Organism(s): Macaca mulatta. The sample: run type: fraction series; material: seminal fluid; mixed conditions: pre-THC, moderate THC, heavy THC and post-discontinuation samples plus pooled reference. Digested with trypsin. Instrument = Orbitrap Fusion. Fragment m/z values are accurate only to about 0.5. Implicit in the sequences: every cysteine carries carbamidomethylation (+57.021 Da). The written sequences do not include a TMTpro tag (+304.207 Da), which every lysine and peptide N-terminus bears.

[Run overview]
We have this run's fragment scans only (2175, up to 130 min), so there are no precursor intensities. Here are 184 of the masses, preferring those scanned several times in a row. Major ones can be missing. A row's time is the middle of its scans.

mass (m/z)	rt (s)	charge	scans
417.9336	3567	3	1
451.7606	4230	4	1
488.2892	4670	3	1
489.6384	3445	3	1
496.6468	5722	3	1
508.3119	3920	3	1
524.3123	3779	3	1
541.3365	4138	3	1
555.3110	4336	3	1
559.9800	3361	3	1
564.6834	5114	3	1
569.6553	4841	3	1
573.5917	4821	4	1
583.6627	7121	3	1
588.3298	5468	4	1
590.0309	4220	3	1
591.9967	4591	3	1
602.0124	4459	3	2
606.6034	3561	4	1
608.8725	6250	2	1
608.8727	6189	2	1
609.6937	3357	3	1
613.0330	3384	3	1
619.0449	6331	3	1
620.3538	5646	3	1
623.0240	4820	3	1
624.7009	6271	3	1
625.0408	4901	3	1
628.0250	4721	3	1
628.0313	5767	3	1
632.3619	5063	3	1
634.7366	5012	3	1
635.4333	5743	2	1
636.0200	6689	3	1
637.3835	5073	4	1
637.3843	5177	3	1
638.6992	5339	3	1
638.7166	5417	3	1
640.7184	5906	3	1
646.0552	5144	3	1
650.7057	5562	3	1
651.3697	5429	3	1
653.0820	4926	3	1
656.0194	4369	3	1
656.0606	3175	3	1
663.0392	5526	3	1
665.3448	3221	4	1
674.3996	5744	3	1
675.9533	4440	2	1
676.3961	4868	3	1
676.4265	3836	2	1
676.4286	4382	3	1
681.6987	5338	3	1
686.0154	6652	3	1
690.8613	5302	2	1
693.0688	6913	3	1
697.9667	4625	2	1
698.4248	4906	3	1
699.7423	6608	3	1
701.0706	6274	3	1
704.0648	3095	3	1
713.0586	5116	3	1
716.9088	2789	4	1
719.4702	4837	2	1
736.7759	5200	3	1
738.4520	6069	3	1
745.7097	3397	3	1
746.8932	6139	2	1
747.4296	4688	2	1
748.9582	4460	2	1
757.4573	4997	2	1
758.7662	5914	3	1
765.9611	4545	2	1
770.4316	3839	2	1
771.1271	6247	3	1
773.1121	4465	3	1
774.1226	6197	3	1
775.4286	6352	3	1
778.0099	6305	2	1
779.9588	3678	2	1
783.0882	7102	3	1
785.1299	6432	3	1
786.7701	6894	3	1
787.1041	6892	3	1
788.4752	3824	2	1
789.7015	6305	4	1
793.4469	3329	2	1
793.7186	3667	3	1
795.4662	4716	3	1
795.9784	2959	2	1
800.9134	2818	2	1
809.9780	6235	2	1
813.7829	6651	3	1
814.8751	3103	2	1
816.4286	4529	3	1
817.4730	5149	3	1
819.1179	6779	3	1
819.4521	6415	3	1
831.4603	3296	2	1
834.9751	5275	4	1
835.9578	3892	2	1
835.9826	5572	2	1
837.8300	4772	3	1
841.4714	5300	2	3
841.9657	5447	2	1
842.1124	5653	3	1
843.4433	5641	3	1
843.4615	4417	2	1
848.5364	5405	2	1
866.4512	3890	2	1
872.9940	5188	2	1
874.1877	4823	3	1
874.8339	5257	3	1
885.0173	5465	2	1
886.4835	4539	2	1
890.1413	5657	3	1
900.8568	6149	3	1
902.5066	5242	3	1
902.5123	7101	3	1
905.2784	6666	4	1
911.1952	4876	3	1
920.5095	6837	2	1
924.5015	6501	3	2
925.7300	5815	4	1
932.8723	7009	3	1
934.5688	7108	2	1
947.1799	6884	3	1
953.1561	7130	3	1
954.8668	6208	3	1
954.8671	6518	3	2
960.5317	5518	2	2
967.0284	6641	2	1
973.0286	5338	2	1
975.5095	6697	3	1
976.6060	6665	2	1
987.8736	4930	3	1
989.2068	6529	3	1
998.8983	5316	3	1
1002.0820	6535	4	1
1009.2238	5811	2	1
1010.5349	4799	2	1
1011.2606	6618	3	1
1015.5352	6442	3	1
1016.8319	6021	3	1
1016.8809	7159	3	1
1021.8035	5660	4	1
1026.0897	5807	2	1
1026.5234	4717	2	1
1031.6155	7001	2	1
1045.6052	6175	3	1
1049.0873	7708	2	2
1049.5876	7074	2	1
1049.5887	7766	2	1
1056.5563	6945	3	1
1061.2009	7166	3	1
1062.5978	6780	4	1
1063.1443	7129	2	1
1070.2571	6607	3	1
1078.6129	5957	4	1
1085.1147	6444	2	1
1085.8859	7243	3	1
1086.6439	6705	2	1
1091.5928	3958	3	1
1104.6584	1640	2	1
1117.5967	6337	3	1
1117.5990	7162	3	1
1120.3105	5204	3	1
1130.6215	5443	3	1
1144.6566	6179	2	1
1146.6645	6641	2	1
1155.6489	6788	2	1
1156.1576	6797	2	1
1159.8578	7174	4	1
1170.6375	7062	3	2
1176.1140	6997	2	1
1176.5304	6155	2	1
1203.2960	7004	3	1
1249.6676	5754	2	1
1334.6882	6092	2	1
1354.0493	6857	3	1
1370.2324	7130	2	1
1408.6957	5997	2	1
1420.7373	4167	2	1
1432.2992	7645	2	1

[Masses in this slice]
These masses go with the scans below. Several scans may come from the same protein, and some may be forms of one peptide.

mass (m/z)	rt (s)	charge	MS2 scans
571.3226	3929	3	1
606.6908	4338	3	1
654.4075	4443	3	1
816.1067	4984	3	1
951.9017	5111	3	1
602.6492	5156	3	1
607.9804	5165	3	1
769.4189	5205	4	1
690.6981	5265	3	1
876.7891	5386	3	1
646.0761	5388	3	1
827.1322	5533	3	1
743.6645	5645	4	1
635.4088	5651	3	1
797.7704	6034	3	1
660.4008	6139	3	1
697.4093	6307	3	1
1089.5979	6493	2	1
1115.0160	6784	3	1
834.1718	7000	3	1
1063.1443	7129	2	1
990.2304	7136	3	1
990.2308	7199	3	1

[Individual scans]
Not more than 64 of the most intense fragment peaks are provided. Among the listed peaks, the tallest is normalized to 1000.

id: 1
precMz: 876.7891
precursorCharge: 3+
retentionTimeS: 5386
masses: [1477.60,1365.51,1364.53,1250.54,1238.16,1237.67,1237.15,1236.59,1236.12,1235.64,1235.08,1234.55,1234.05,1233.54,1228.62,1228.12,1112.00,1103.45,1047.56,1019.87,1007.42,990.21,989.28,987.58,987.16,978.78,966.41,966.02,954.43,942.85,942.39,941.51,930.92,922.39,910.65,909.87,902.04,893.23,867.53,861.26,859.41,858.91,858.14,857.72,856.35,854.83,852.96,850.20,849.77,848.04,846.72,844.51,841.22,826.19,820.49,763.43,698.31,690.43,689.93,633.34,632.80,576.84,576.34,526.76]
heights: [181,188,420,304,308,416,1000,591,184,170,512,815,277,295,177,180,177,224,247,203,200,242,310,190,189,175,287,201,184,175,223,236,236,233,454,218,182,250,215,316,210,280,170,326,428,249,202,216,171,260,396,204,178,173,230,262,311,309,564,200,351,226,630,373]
Labelled peaks: 698.31 [y5+] | 861.26 [y6+] | 989.28 [y7+] | 1103.45 [y8+] | 1250.54 [y9+] | 1364.53 [y10+] | 1477.60 [y11+] | 526.76 [b3++] | 576.34 [b4++] | 632.80 [b5++] | 689.93 [b6++] | 763.43 [b7++] | 820.49 [b8++] | 966.41 [b10++] | 1047.56 [b11++] | 1112.00 [b12++] | 1228.12 [b14++] | 990.21 [y7+ isotope] | 1365.51 [y10+ isotope]
Proposed sequence: KWEVLNFNQYYEACR - 99%
From: Long-chain-fatty-acid--CoA ligase ACSBG2 (ACSBG2, F6YKP9)

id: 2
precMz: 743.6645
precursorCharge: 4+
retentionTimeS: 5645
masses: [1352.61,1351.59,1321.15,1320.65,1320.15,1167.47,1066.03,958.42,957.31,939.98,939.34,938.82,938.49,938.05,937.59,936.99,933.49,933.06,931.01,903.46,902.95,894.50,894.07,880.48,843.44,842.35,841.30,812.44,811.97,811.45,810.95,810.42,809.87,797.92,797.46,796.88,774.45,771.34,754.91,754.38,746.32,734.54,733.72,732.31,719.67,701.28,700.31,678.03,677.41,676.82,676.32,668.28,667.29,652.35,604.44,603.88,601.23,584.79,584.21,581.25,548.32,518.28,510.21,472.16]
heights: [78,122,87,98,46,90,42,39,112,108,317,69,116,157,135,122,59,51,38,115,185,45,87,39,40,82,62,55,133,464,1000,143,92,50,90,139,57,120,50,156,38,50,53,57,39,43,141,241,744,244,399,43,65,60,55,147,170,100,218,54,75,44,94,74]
Labelled peaks: 472.16 [y3+] | 601.23 [y4+] | 700.31 [y5+] | 771.34 [y6+] | 842.35 [y7+] | 957.31 [y8+] | 1167.47 [y10+] | 1351.59 [y12+] | 676.32 [y12++] | 809.87 [y15++] | 774.45 [b4+] | 603.88 [b5++] | 677.41 [b6++] | 810.95 [b9++] | 902.95 [b11++] | 939.34 [y8-H2O+] | 667.29 [y12-H2O++] | 894.07 [b11-H2O++] | 584.21 [y4-NH3+ or y10++] | 754.38 [b8++ or y6-NH3+] | 701.28 [y5+ isotope] | 843.44 [y7+ isotope] | 958.42 [y8+ isotope] | 1352.61 [y12+ isotope]
Proposed sequence: LLQDKFPGIPSPLDAAVECHR - 99%
From: Hemopexin (EGK_06541, G7NE15)

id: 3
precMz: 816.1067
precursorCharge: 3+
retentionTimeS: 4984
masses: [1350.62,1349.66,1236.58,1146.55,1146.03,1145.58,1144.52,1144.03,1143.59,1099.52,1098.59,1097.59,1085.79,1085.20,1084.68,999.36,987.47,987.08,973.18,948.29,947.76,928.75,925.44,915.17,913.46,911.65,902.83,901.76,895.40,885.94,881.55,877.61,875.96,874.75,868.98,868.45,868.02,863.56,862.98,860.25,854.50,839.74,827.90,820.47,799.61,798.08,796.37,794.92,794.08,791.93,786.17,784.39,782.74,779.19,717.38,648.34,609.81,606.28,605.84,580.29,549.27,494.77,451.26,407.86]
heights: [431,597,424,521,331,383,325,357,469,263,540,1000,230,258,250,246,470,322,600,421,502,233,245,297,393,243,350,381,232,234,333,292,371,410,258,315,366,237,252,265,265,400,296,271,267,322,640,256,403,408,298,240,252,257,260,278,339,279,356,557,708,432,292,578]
Labelled peaks: 451.26 [y1+] | 580.29 [y2+] | 717.38 [y3+] | 407.86 [y4++] | 1097.59 [y6+] | 999.36 [y14++] | 648.34 [b4+] | 820.47 [b6+] | 1236.58 [b9+] | 1349.66 [b10+] | 925.44 [b14-NH3++ or b14-H2O++] | 1098.59 [y6+ isotope] | 1350.62 [b10+ isotope]
Proposed sequence: SGAQATWTELPWPHEK - 99%
From: Hemopexin (EGK_06541, G7NE15)

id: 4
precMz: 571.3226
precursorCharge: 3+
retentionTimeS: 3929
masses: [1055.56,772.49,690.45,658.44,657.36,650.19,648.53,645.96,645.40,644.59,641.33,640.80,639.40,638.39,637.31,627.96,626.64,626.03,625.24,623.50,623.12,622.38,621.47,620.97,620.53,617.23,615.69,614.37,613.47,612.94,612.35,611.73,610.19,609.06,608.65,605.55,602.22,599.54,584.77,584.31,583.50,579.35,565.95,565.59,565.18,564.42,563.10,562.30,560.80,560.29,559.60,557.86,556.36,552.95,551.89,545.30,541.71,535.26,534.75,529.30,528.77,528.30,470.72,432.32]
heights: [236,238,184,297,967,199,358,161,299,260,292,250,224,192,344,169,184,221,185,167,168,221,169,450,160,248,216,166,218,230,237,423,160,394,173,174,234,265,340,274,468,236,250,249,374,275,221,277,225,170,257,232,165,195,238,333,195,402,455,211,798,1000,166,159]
Labelled peaks: 432.32 [y4+] | 545.30 [y5+] | 772.49 [y7+] | 1055.56 [y9+] | 528.30 [y9++] | 657.36 [b3+] | 534.75 [b6++] | 584.77 [b7++] | 640.80 [b8++] | 690.45 [b9++] | 639.40 [b3-H2O+] | 470.72 [b5++ or y8-H2O++] | 658.44 [b3+ isotope]
Proposed sequence: HSQPWQVLVASR - 99%
From: Prostate-specific antigen (KLK3, P33619)

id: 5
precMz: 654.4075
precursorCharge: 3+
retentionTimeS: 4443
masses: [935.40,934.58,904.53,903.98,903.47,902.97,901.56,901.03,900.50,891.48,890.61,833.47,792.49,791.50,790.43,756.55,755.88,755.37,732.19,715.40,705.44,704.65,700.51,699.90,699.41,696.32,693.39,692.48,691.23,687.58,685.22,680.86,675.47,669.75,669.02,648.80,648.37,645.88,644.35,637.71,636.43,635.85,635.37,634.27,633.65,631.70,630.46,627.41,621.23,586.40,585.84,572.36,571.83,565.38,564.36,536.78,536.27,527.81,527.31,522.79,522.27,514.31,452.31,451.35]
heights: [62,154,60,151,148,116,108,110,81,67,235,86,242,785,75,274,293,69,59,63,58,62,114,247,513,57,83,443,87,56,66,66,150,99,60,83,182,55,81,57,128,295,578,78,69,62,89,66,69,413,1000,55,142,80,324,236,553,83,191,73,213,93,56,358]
Labelled peaks: 451.35 [y1+] | 692.48 [y3+] | 791.50 [y4+] | 890.61 [y5+] | 514.31 [y6++] | 833.47 [b5+] | 934.58 [b6+] | 536.27 [b7++] | 585.84 [b8++] | 635.37 [b9++] | 699.41 [b10++] | 755.88 [b11++] | 675.47 [y3-NH3+] | 564.36 [y2+ or a3+] | 452.31 [y1+ isotope] | 693.39 [y3+ isotope] | 792.49 [y4+ isotope] | 891.48 [y5+ isotope] | 935.40 [b6+ isotope]
Proposed sequence: LSSLQTHVVQLK - 99%
From: Ig-like domain-containing protein (LOC717432, A0A5F8A179)

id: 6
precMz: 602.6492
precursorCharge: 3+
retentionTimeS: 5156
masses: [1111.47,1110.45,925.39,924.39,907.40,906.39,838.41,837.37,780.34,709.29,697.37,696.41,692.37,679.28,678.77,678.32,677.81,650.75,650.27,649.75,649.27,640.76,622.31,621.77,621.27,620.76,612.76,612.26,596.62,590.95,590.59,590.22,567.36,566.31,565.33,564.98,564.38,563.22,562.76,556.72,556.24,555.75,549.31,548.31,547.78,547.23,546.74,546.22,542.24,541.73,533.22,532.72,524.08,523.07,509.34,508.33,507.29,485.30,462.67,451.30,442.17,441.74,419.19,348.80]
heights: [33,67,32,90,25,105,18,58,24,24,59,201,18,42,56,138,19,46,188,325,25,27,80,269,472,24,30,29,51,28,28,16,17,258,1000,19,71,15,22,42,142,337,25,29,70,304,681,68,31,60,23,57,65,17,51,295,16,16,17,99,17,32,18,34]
Labelled peaks: 451.30 [y1+] | 508.33 [y2+] | 565.33 [y3+] | 696.41 [y4+] | 348.80 [y4++] | 441.74 [y5++] | 709.29 [b3+] | 780.34 [b4+] | 837.37 [b5+] | 924.39 [b6+] | 1110.45 [b7+] | 555.75 [b7++] | 621.27 [b8++] | 649.75 [b9++] | 906.39 [b6-H2O+] | 546.74 [b7-H2O++] | 612.26 [b8-H2O++] | 640.76 [b9-H2O++] | 678.32 [b10++ or y4-H2O+] | 509.34 [y2+ isotope] | 566.31 [y3+ isotope] | 697.37 [y4+ isotope] | 838.41 [b5+ isotope] | 907.40 [b6-H2O+ isotope] | 925.39 [b6+ isotope] | 1111.47 [b7+ isotope]
Proposed sequence: MLCAGSWMGGK - 99%
From: Prostate-specific antigen (KLK3, P33619)

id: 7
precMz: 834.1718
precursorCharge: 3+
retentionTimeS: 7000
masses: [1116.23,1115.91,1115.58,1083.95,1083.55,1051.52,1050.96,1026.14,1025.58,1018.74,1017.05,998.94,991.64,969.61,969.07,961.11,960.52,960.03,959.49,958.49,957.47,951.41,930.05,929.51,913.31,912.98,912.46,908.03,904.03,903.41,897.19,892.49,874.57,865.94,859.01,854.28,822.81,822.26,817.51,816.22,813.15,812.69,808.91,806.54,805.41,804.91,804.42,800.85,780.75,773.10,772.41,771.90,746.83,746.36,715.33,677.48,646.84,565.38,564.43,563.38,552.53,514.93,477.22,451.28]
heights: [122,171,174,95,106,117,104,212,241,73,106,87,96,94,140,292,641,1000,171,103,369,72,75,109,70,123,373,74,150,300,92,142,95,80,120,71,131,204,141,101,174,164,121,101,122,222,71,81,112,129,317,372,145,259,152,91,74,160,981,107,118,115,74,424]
Labelled peaks: 451.28 [y1+] | 564.43 [y2+] | 677.48 [y3+] | 892.49 [y5+] | 991.64 [y6+] | 772.41 [y12++] | 957.47 [b7+] | 804.91 [b14++] | 912.46 [b16++] | 969.07 [b17++] | 874.57 [y5-H2O+] | 960.03 [b17-H2O++] | 565.38 [y2+ isotope] | 958.49 [b7+ isotope]
Proposed sequence: EQPAGGIPVLGSVVNTILK - 90%
From: BPI fold-containing family B member 1 (BPIFB1, A0A5F8A3R2)

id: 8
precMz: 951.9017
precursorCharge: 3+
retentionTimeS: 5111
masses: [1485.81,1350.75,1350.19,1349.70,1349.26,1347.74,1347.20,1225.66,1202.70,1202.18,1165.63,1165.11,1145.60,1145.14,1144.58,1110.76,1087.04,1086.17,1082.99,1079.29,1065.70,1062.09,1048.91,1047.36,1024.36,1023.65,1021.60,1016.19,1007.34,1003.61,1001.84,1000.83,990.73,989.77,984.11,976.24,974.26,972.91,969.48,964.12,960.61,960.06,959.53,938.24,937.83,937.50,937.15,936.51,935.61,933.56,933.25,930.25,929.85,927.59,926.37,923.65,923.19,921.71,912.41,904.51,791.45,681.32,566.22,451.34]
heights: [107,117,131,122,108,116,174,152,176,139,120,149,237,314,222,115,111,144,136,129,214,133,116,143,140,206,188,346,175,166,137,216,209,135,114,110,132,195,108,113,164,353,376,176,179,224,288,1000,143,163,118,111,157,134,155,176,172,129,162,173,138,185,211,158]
Labelled peaks: 451.34 [y1+] | 566.22 [y2+] | 681.32 [y3+] | 936.51 [y6+] | 1225.66 [y17++] | 791.45 [b5+] | 904.51 [b6+] | 1145.60 [b8+] | 1485.81 [b11+] | 959.53 [b12++] | 1145.14 [b16++] | 1202.18 [b17++]
Proposed sequence: VTTANILQLQVKPSAN[Deamidated]DK - 99%
From: BPI fold-containing family B member 1 (BPIFB1, A0A5F8A3R2)

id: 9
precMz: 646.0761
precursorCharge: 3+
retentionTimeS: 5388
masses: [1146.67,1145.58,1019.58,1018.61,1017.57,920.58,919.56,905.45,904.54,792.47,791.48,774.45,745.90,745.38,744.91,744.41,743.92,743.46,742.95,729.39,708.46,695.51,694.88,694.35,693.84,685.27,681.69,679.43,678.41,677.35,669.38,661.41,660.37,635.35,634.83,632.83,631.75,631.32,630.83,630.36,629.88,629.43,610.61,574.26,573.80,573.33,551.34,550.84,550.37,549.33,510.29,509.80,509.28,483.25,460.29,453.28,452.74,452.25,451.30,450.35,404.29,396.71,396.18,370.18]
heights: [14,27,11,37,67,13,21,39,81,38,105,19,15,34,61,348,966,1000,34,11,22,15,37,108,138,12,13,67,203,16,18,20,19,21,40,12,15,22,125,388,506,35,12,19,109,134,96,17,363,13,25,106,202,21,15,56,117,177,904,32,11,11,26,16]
Compared with scan 8, this peptide measures about 917.48 Da lighter. The peaks in common include scan 8's b6+, b8+ and y1+. Shifted by that mass, divided by the ion's charge: scan 8's b17++ to 743.46 (b11++ here).
Labelled peaks: 451.30 [y1+] | 550.37 [y2+] | 678.41 [y3+] | 919.56 [y5+] | 904.54 [b6+] | 452.74 [b6++] | 1017.57 [b7+] | 509.28 [b7++] | 1145.58 [b8+] | 629.88 [b9++] | 693.84 [b10++] | 743.46 [b11++] | 661.41 [y3-NH3+] | 573.33 [y7++ or b8++] | 791.48 [y4+ or b5+] | 452.25 [y1+ isotope] | 679.43 [y3+ isotope] | 905.45 [b6+ isotope] | 920.58 [y5+ isotope] | 1018.61 [b7+ isotope] | 1146.67 [b8+ isotope]
Proposed sequence: VTTANILQLQVK - 99%
From: BPI fold-containing family B member 1 (BPIFB1, A0A5F8A3R2)

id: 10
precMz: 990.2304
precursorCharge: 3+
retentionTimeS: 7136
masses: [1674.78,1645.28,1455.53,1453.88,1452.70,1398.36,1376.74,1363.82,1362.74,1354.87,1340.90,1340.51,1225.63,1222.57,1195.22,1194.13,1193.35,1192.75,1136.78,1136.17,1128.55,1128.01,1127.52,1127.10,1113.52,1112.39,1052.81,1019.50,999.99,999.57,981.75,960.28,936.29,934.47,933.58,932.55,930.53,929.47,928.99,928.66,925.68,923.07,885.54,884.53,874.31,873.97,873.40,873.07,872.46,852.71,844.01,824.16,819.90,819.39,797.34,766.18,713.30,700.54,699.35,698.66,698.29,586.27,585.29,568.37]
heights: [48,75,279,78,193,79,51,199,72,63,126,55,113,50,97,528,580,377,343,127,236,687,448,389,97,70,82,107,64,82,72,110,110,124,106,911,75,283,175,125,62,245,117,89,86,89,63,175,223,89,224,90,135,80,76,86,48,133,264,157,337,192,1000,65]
Labelled peaks: 585.29 [y5+] | 698.29 [y6+] | 884.53 [y8+] | 999.57 [y9+] | 1225.63 [y11+] | 1019.50 [y18++] | 819.39 [b6+] | 932.55 [b7+] | 872.46 [b14++] | 929.47 [b15++] | 1136.17 [b19++] | 1192.75 [b20++] | 1362.74 [b23++] | 568.37 [y5-NH3+] | 981.75 [y9-H2O+] | 1127.52 [b19-H2O++] | 586.27 [y5+ isotope] | 933.58 [b7+ isotope]
Proposed sequence: AAVAAMLPPEEFIVLLDSVLPEIAR - 90%
From: BPI fold-containing family B member 1 (BPIFB1, A0A5F8A3R2)

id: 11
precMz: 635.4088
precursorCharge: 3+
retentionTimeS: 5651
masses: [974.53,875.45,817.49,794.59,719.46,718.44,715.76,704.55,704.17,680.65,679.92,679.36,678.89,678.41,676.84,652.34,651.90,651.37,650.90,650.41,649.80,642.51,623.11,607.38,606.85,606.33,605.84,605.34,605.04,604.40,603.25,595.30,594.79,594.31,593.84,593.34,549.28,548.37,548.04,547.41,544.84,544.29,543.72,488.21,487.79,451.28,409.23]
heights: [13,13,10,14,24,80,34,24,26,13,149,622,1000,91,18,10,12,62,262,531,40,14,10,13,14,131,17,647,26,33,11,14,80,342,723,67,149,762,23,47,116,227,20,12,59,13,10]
Labelled peaks: 548.37 [y2+] | 605.34 [y3+] | 718.44 [y4+] | 649.80 [y10++] | 875.45 [b6+] | 974.53 [b7+] | 487.79 [b7++] | 544.29 [b8++] | 593.84 [b9++] | 650.90 [b10++] | 678.89 [b11++] | 549.28 [y2+ isotope] | 719.46 [y4+ isotope]
Proposed sequence: TLSPTAVLVLGPK - 99%
From: BPI fold-containing family B member 1 (BPIFB1, A0A5F8A3R2)

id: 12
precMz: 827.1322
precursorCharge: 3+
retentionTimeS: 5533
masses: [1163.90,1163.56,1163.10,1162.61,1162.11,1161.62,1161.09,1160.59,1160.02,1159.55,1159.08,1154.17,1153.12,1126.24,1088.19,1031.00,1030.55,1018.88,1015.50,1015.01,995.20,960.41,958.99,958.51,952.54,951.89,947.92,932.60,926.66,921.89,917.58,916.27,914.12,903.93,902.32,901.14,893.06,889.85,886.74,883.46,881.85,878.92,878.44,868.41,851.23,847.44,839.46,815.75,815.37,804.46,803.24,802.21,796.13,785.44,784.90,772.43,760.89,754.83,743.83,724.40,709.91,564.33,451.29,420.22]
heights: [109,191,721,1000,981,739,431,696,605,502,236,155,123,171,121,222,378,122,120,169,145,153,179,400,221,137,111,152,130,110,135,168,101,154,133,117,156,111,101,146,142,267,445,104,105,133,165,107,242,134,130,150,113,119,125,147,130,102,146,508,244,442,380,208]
Labelled peaks: 451.29 [y1+] | 724.40 [y3+] | 839.46 [y4+] | 709.91 [y6++] | 760.89 [y7++] | 1030.55 [y12++] | 420.22 [b1+] | 847.44 [b5+] | 960.41 [b6+] | 878.44 [b10++] | 1015.01 [b12++] | 564.33 [y2+ or b3+] | 958.51 [y10++ or b11++]
Proposed sequence: DGSPWLTFKDCLK - 99%
From: Prostate and testis expressed 1 (PATE1, F6V9X3)

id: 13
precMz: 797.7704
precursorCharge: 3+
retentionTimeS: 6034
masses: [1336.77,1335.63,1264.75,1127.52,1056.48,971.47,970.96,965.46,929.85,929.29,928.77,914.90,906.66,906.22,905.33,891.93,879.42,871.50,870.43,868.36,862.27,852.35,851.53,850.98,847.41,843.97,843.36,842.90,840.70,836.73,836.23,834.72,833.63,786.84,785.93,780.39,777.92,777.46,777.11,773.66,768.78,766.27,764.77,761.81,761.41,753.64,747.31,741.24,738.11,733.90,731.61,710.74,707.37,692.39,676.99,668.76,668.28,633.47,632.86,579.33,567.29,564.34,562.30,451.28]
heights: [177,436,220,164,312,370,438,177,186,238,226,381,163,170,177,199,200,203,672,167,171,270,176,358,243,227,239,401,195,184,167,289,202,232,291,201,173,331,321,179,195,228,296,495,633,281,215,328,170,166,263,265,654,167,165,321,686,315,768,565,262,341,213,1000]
Labelled peaks: 451.28 [y1+] | 579.33 [y2+] | 707.37 [y3+] | 870.43 [y4+] | 1056.48 [y5+] | 1127.52 [y6+] | 564.34 [y6++] | 965.46 [b7+] | 1264.75 [b9+] | 632.86 [b9++] | 1335.63 [b10+] | 668.28 [b10++] | 761.41 [b11++] | 842.90 [b12++] | 970.96 [b14++] | 562.30 [y2-NH3+] | 891.93 [y12-H2O++] | 567.29 [b8-H2O++] | 871.50 [y4+ isotope] | 1336.77 [b10+ isotope]
Proposed sequence: ASQSISSWLAWYQQK - 99%
From: IGKV1-22*01 (IGKV1-22, A0AA48SK21)

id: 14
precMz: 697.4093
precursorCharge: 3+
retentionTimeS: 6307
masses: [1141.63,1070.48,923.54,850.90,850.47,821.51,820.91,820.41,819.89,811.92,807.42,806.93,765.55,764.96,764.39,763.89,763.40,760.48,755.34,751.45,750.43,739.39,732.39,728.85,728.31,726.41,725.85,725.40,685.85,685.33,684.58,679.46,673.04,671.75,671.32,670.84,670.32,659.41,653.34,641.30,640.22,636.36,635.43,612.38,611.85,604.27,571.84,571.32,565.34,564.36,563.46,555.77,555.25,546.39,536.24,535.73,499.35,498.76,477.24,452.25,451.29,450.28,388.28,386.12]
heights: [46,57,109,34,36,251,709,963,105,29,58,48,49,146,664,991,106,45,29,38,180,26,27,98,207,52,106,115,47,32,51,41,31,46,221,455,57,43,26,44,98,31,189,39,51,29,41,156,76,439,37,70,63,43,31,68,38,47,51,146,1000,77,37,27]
Labelled peaks: 451.29 [y1+] | 564.36 [y2+] | 635.43 [y3+] | 750.43 [y4+] | 821.51 [y5+] | 659.41 [b4+] | 760.48 [b5+] | 923.54 [b6+] | 1141.63 [b8+] | 571.32 [b8++] | 670.84 [b10++] | 728.31 [b11++] | 763.89 [b12++] | 820.41 [b13++] | 452.25 [y1+ isotope] | 565.34 [y2+ isotope] | 636.36 [y3+ isotope] | 751.45 [y4+ isotope]
Proposed sequence: IGALTYFAQADALK - 99%
From: Long-chain-fatty-acid--CoA ligase ACSBG2 (ACSBG2, F6YKP9)

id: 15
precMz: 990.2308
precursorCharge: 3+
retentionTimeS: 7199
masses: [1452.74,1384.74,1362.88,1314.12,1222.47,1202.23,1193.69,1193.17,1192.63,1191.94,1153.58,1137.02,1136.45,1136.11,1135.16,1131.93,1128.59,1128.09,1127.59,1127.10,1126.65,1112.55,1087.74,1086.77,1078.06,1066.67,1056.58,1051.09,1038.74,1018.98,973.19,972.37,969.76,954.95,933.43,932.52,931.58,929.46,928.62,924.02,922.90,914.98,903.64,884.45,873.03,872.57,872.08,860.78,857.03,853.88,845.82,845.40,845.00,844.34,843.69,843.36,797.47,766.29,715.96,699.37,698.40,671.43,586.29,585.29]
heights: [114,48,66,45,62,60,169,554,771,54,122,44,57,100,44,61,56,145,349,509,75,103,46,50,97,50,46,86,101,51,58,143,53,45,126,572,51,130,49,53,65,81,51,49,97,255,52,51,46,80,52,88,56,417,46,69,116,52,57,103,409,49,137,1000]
The same precursor as scan 10. Shared peaks include that scan's b7+, b14++, b15++, b19++, b20++, y5+, y6+ and y8+.
Labelled peaks: 585.29 [y5+] | 698.40 [y6+] | 797.47 [y7+] | 884.45 [y8+] | 1112.55 [y10+] | 1018.98 [y18++] | 932.52 [b7+] | 1126.65 [b9+] | 1384.74 [b11+] | 872.57 [b14++] | 929.46 [b15++] | 1086.77 [b18++] | 1136.11 [b19++] | 1192.63 [b20++] | 1127.10 [b19-H2O++] | 1078.06 [b18-H2O++ or b18-NH3++] | 586.29 [y5+ isotope] | 699.37 [y6+ isotope] | 933.43 [b7+ isotope]
Proposed sequence: AAVAAMLPPEEFIVLLDSVLPEIAR - 90%
From: BPI fold-containing family B member 1 (BPIFB1, A0A5F8A3R2)

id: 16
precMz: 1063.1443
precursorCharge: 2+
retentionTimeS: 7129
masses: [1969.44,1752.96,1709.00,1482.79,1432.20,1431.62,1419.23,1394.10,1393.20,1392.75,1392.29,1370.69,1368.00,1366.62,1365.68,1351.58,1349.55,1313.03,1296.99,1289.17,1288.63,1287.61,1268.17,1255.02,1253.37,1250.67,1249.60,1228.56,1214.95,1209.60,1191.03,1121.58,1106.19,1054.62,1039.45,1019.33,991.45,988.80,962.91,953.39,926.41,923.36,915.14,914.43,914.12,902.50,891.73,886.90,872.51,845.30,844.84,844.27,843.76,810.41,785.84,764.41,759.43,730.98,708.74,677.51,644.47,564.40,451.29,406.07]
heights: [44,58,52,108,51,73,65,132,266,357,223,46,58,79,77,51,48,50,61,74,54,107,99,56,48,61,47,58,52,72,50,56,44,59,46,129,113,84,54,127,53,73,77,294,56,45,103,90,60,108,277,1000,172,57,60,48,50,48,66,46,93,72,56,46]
Labelled peaks: 451.29 [y1+] | 564.40 [y2+] | 677.51 [y3+] | 764.41 [y4+] | 1366.62 [y9+] | 644.47 [b3+] | 759.43 [b4+] | 872.51 [b5+] | 988.80 [y6-H2O+]
Proposed sequence: LLLDLSCEISLLK - 90%
From: Zona pellucida binding protein (ZPBP, A0A5F7Z7R6)

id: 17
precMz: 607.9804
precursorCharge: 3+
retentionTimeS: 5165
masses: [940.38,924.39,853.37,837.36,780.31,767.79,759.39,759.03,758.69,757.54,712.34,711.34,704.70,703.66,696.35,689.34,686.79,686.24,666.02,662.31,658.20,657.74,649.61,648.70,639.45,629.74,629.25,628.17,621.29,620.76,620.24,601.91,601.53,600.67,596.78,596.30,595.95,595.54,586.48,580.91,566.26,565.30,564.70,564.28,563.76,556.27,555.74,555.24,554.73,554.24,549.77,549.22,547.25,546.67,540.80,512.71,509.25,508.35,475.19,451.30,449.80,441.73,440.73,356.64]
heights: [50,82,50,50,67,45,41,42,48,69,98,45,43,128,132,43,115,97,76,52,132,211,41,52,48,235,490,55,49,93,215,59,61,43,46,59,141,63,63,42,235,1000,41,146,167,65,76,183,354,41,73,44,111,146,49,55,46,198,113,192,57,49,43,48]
Compared with scan 6, the neutral mass is about 15.99 Da heavier. Recurring here: scan 6's b4+, b5+, b6+, y1+, y2+ and y3+. Moved by the same mass, divided by the ion's charge: scan 6's b8++ to 629.25, b9++ to 657.74, y4+ to 712.34, y5++ to 449.80.
Labelled peaks: 451.30 [y1+] | 508.35 [y2+] | 565.30 [y3+] | 712.34 [y4+] | 449.80 [y5++] | 549.22 [b2+] | 780.31 [b4+] | 837.36 [b5+] | 924.39 [b6+] | 629.25 [b8++] | 657.74 [b9++] | 686.79 [b10++] | 546.67 [b7-H2O++] | 620.24 [b8-H2O++] | 509.25 [y2+ isotope] | 566.26 [y3+ isotope]
Proposed sequence: MLCAGSWM[Oxidation]GGK - 90%; or M[Oxidation]LCAGSWMGGK - 10%
Positional isomers that this scan does not fully resolve.
From: Prostate-specific antigen (KLK3, P33619)

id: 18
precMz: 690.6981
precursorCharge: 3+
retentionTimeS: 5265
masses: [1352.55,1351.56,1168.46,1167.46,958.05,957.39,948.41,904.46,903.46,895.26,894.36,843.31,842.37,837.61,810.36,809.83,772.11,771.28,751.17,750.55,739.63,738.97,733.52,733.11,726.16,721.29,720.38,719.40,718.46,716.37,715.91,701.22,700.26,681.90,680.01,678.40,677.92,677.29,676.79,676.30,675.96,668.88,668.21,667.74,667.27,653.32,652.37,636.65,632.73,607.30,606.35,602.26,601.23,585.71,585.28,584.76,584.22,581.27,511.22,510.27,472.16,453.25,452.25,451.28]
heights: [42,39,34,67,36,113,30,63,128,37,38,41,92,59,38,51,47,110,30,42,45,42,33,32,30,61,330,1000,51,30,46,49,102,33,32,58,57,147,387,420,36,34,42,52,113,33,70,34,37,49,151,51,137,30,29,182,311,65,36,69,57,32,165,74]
Relative to scan 2, this peptide measures about 901.56 Da lighter. Shared peaks include scan 2's y5+, y6+, y7+, y8+, y10+, y12+, y12++ and y15++.
Labelled peaks: 472.16 [y3+] | 601.23 [y4+] | 700.26 [y5+] | 771.28 [y6+] | 842.37 [y7+] | 957.39 [y8+] | 1167.46 [y10+] | 584.22 [y10++] | 1351.56 [y12+] | 676.30 [y12++] | 809.83 [y15++] | 452.25 [b1+] | 606.35 [b3+] | 719.40 [b4+] | 903.46 [b6+] | 948.41 [b15++] | 667.27 [y12-H2O++] | 453.25 [b1+ isotope] | 602.26 [y4+ isotope] | 607.30 [b3+ isotope] | 701.22 [y5+ isotope] | 720.38 [b4+ isotope] | 772.11 [y6+ isotope] | 843.31 [y7+ isotope] | 904.46 [b6+ isotope] | 1168.46 [y10+ isotope]
Proposed sequence: FPGIPSPLDAAVECHR - 99%
From: Hemopexin (EGK_06541, G7NE15)

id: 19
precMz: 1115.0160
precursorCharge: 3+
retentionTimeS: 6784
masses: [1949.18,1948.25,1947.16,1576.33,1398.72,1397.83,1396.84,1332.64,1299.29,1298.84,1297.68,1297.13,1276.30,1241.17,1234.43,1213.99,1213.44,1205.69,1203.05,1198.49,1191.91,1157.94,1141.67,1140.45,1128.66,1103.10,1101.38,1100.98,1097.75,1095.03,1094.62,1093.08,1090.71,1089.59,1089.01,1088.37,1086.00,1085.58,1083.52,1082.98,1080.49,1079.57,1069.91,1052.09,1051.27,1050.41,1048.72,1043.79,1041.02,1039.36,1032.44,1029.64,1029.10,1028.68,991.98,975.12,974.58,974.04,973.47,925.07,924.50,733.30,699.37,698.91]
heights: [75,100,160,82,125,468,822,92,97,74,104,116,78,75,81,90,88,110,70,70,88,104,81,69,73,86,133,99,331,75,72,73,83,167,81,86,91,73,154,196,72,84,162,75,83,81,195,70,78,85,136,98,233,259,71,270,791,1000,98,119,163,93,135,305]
Labelled peaks: 1089.59 [y7+] | 1396.84 [y10+] | 698.91 [y10++] | 1069.91 [y18++] | 1205.69 [b5+] | 924.50 [b12++] | 1947.16 [b13+] | 974.04 [b13++] | 1090.71 [y7+ isotope] | 1397.83 [y10+ isotope] | 1948.25 [b13+ isotope]
Proposed sequence: IKEILITAGGENVPPIPVETLVK - 90%
From: Long-chain-fatty-acid--CoA ligase ACSBG2 (ACSBG2, F6YKP9)

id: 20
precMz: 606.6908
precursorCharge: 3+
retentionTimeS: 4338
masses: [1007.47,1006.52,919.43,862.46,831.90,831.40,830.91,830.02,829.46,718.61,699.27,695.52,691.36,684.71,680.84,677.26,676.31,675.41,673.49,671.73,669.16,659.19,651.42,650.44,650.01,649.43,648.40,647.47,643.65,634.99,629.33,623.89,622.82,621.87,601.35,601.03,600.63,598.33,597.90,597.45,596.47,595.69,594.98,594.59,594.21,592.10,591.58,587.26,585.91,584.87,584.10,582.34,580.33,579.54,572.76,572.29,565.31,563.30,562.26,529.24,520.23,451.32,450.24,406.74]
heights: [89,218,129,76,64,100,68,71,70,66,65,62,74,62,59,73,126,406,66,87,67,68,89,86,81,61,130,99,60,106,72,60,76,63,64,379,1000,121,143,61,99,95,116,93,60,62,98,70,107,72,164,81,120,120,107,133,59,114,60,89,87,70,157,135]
Labelled peaks: 520.23 [y4+] | 648.40 [y5+] | 862.46 [y7+] | 919.43 [y8+] | 1006.52 [y9+] | 572.29 [y10++] | 562.26 [b3+] | 675.41 [b4+] | 406.74 [b5++] | 450.24 [b6++] | 529.24 [b8++] | 585.91 [b9++] | 650.01 [b10++] | 600.63 [precursor-H2O+++] | 649.43 [y5+ isotope] | 676.31 [b4+ isotope] | 1007.47 [y9+ isotope]
Proposed sequence: VTGLHSGTLQVFVR - 99%
From: Nephronectin (NPNT, A0A1D5Q1N7)

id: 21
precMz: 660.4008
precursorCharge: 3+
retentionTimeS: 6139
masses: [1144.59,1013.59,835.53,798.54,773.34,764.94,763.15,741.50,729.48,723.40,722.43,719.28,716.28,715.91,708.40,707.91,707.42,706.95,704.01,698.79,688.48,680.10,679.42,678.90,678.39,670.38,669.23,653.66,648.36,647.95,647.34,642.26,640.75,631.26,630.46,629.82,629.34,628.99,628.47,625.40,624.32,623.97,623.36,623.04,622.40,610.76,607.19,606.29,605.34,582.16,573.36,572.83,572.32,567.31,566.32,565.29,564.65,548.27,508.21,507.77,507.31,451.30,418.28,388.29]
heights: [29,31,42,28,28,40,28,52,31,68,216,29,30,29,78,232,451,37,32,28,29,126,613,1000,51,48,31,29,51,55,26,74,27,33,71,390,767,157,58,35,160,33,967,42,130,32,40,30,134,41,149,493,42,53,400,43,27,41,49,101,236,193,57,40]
Labelled peaks: 451.30 [y1+] | 566.32 [y2+] | 623.36 [y3+] | 722.43 [y4+] | 835.53 [y5+] | 418.28 [b1+] | 628.47 [b3+] | 741.50 [b4+] | 1013.59 [b7+] | 507.31 [b7++] | 1144.59 [b8+] | 572.83 [b8++] | 629.34 [b9++] | 678.90 [b10++] | 707.42 [b11++] | 764.94 [b12++] | 605.34 [y3-H2O+]
Proposed sequence: IPIISNAMLVGDK - 99%
From: Long-chain-fatty-acid--CoA ligase ACSBG2 (ACSBG2, F6YKP9)

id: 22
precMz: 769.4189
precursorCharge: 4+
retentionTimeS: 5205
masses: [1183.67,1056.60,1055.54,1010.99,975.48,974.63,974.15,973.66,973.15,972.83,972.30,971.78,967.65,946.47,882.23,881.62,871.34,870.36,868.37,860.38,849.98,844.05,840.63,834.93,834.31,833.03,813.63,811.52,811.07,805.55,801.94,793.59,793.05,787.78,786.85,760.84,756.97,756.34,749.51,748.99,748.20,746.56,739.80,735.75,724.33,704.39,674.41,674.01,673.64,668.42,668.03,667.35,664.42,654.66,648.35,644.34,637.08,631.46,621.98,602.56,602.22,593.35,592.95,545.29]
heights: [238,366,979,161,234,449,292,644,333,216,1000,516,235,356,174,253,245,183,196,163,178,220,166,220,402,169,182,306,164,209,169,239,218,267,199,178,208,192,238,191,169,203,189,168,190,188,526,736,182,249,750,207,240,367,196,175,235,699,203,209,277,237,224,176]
Labelled peaks: 545.29 [y5+] | 644.34 [y6+] | 1055.54 [y9+] | 1183.67 [y10+] | 704.39 [y12++] | 631.46 [b4+] | 674.01 [b12+++] | 946.47 [b6+ or b11++] | 1056.60 [y9+ isotope]
Proposed sequence: IVGGWECEKHSQPWQVLVASR - 95%
From: Prostate-specific antigen (KLK3, P33619)

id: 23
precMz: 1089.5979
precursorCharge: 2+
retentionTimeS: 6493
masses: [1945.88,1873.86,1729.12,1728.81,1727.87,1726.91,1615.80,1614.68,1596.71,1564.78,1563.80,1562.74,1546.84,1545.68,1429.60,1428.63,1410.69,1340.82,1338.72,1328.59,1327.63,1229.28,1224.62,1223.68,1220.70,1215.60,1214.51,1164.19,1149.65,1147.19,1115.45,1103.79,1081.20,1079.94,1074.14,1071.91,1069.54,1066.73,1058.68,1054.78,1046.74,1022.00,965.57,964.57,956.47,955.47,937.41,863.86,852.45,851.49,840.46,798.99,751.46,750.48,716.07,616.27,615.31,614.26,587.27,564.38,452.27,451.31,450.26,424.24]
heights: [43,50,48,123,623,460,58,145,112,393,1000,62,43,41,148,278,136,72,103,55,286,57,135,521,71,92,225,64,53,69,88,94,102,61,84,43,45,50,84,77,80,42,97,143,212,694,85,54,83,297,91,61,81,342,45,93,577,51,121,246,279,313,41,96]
Labelled peaks: 451.31 [y1+] | 564.38 [y2+] | 750.48 [y3+] | 851.49 [y4+] | 964.57 [y5+] | 1223.68 [y7+] | 1338.72 [y8+] | 1563.80 [y10+] | 1726.91 [y11+] | 863.86 [y11++] | 452.27 [b1+] | 615.31 [b2+] | 840.46 [b4+] | 955.47 [b5+] | 1214.51 [b7+] | 1327.63 [b8+] | 1428.63 [b9+] | 1614.68 [b10+] | 1727.87 [b11+] | 1545.68 [y10-H2O+] | 1546.84 [y10-NH3+] | 937.41 [b5-H2O+] | 1069.54 [b6-NH3+] | 1410.69 [b9-H2O+] | 1596.71 [b10-H2O+] | 424.24 [a1+] | 587.27 [a2+] | 616.27 [b2+ isotope] | 751.46 [y3+ isotope] | 852.45 [y4+ isotope] | 956.47 [b5+ isotope] | 965.57 [y5+ isotope] | 1215.60 [b7+ isotope] | 1224.62 [y7+ isotope] | 1328.59 [b8+ isotope] | 1429.60 [b9+ isotope] | 1564.78 [y10+ isotope] | 1615.80 [b10+ isotope] | 1728.81 [b11+ isotope]
Proposed sequence: FYPQDMQLTWLK - 99%
From: Ig-like domain-containing protein (LOC717432, A0A5F8A179)

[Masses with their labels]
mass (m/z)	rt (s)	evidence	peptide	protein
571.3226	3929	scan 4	HSQPWQVLVASR	KLK3
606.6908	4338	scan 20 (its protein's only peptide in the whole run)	VTGLHSGTLQVFVR	NPNT (rests on one peptide)
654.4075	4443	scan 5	LSSLQTHVVQLK	Ig-like domain-containing protein (A0A5F8A179)
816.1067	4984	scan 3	SGAQATWTELPWPHEK	Hemopexin (G7NE15)
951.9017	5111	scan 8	VTTANILQLQVKPSAN[Deamidated]DK	BPIFB1
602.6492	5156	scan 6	MLCAGSWMGGK	KLK3
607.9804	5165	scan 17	MLCAGSWM[Oxidation]GGK (site uncertain)	KLK3
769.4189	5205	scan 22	IVGGWECEKHSQPWQVLVASR	KLK3
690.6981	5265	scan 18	FPGIPSPLDAAVECHR	Hemopexin (G7NE15)
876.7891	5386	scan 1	KWEVLNFNQYYEACR	ACSBG2
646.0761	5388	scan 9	VTTANILQLQVK	BPIFB1
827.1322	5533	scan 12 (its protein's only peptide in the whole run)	DGSPWLTFKDCLK	PATE1 (rests on one peptide)
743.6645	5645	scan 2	LLQDKFPGIPSPLDAAVECHR	Hemopexin (G7NE15)
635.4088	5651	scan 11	TLSPTAVLVLGPK	BPIFB1
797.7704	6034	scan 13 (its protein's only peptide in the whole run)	ASQSISSWLAWYQQK	IGKV1-22 (rests on one peptide)
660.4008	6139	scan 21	IPIISNAMLVGDK	ACSBG2
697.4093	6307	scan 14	IGALTYFAQADALK	ACSBG2
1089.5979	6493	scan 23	FYPQDMQLTWLK	Ig-like domain-containing protein (A0A5F8A179)
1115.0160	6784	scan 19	IKEILITAGGENVPPIPVETLVK	ACSBG2
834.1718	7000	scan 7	EQPAGGIPVLGSVVNTILK	BPIFB1
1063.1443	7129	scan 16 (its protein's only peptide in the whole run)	LLLDLSCEISLLK	ZPBP (rests on one peptide)
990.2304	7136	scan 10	AAVAAMLPPEEFIVLLDSVLPEIAR	BPIFB1
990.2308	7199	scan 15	AAVAAMLPPEEFIVLLDSVLPEIAR	BPIFB1

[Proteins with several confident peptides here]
- Scans 1, 14, 19 and 21: 4 peptides of Long-chain-fatty-acid--CoA ligase ACSBG2 (ACSBG2, F6YKP9). These scans cover residues 77-91, 259-272, 482-504 and 507-519 of its 637 residues.
- Scans 2, 3 and 18: 3 peptides of Hemopexin (EGK_06541, G7NE15). These scans cover residues 131-151 and 387-402 of its 462 residues.
- Scans 4, 6, 17 and 22: 3 peptides of Prostate-specific antigen (KLK3, P33619). These scans cover residues 25-45 and 196-206 of its 261 residues.
- Scans 5 and 23: 2 peptides of Ig-like domain-containing protein (LOC717432, A0A5F8A179). These scans cover residues 302-313 and 387-398 of its 467 residues.
- Scans 7, 8, 9, 10, 11 and 15: 5 peptides of BPI fold-containing family B member 1 (BPIFB1, A0A5F8A3R2). These scans cover residues 69-81, 111-129, 136-153 and 338-362 of its 531 residues.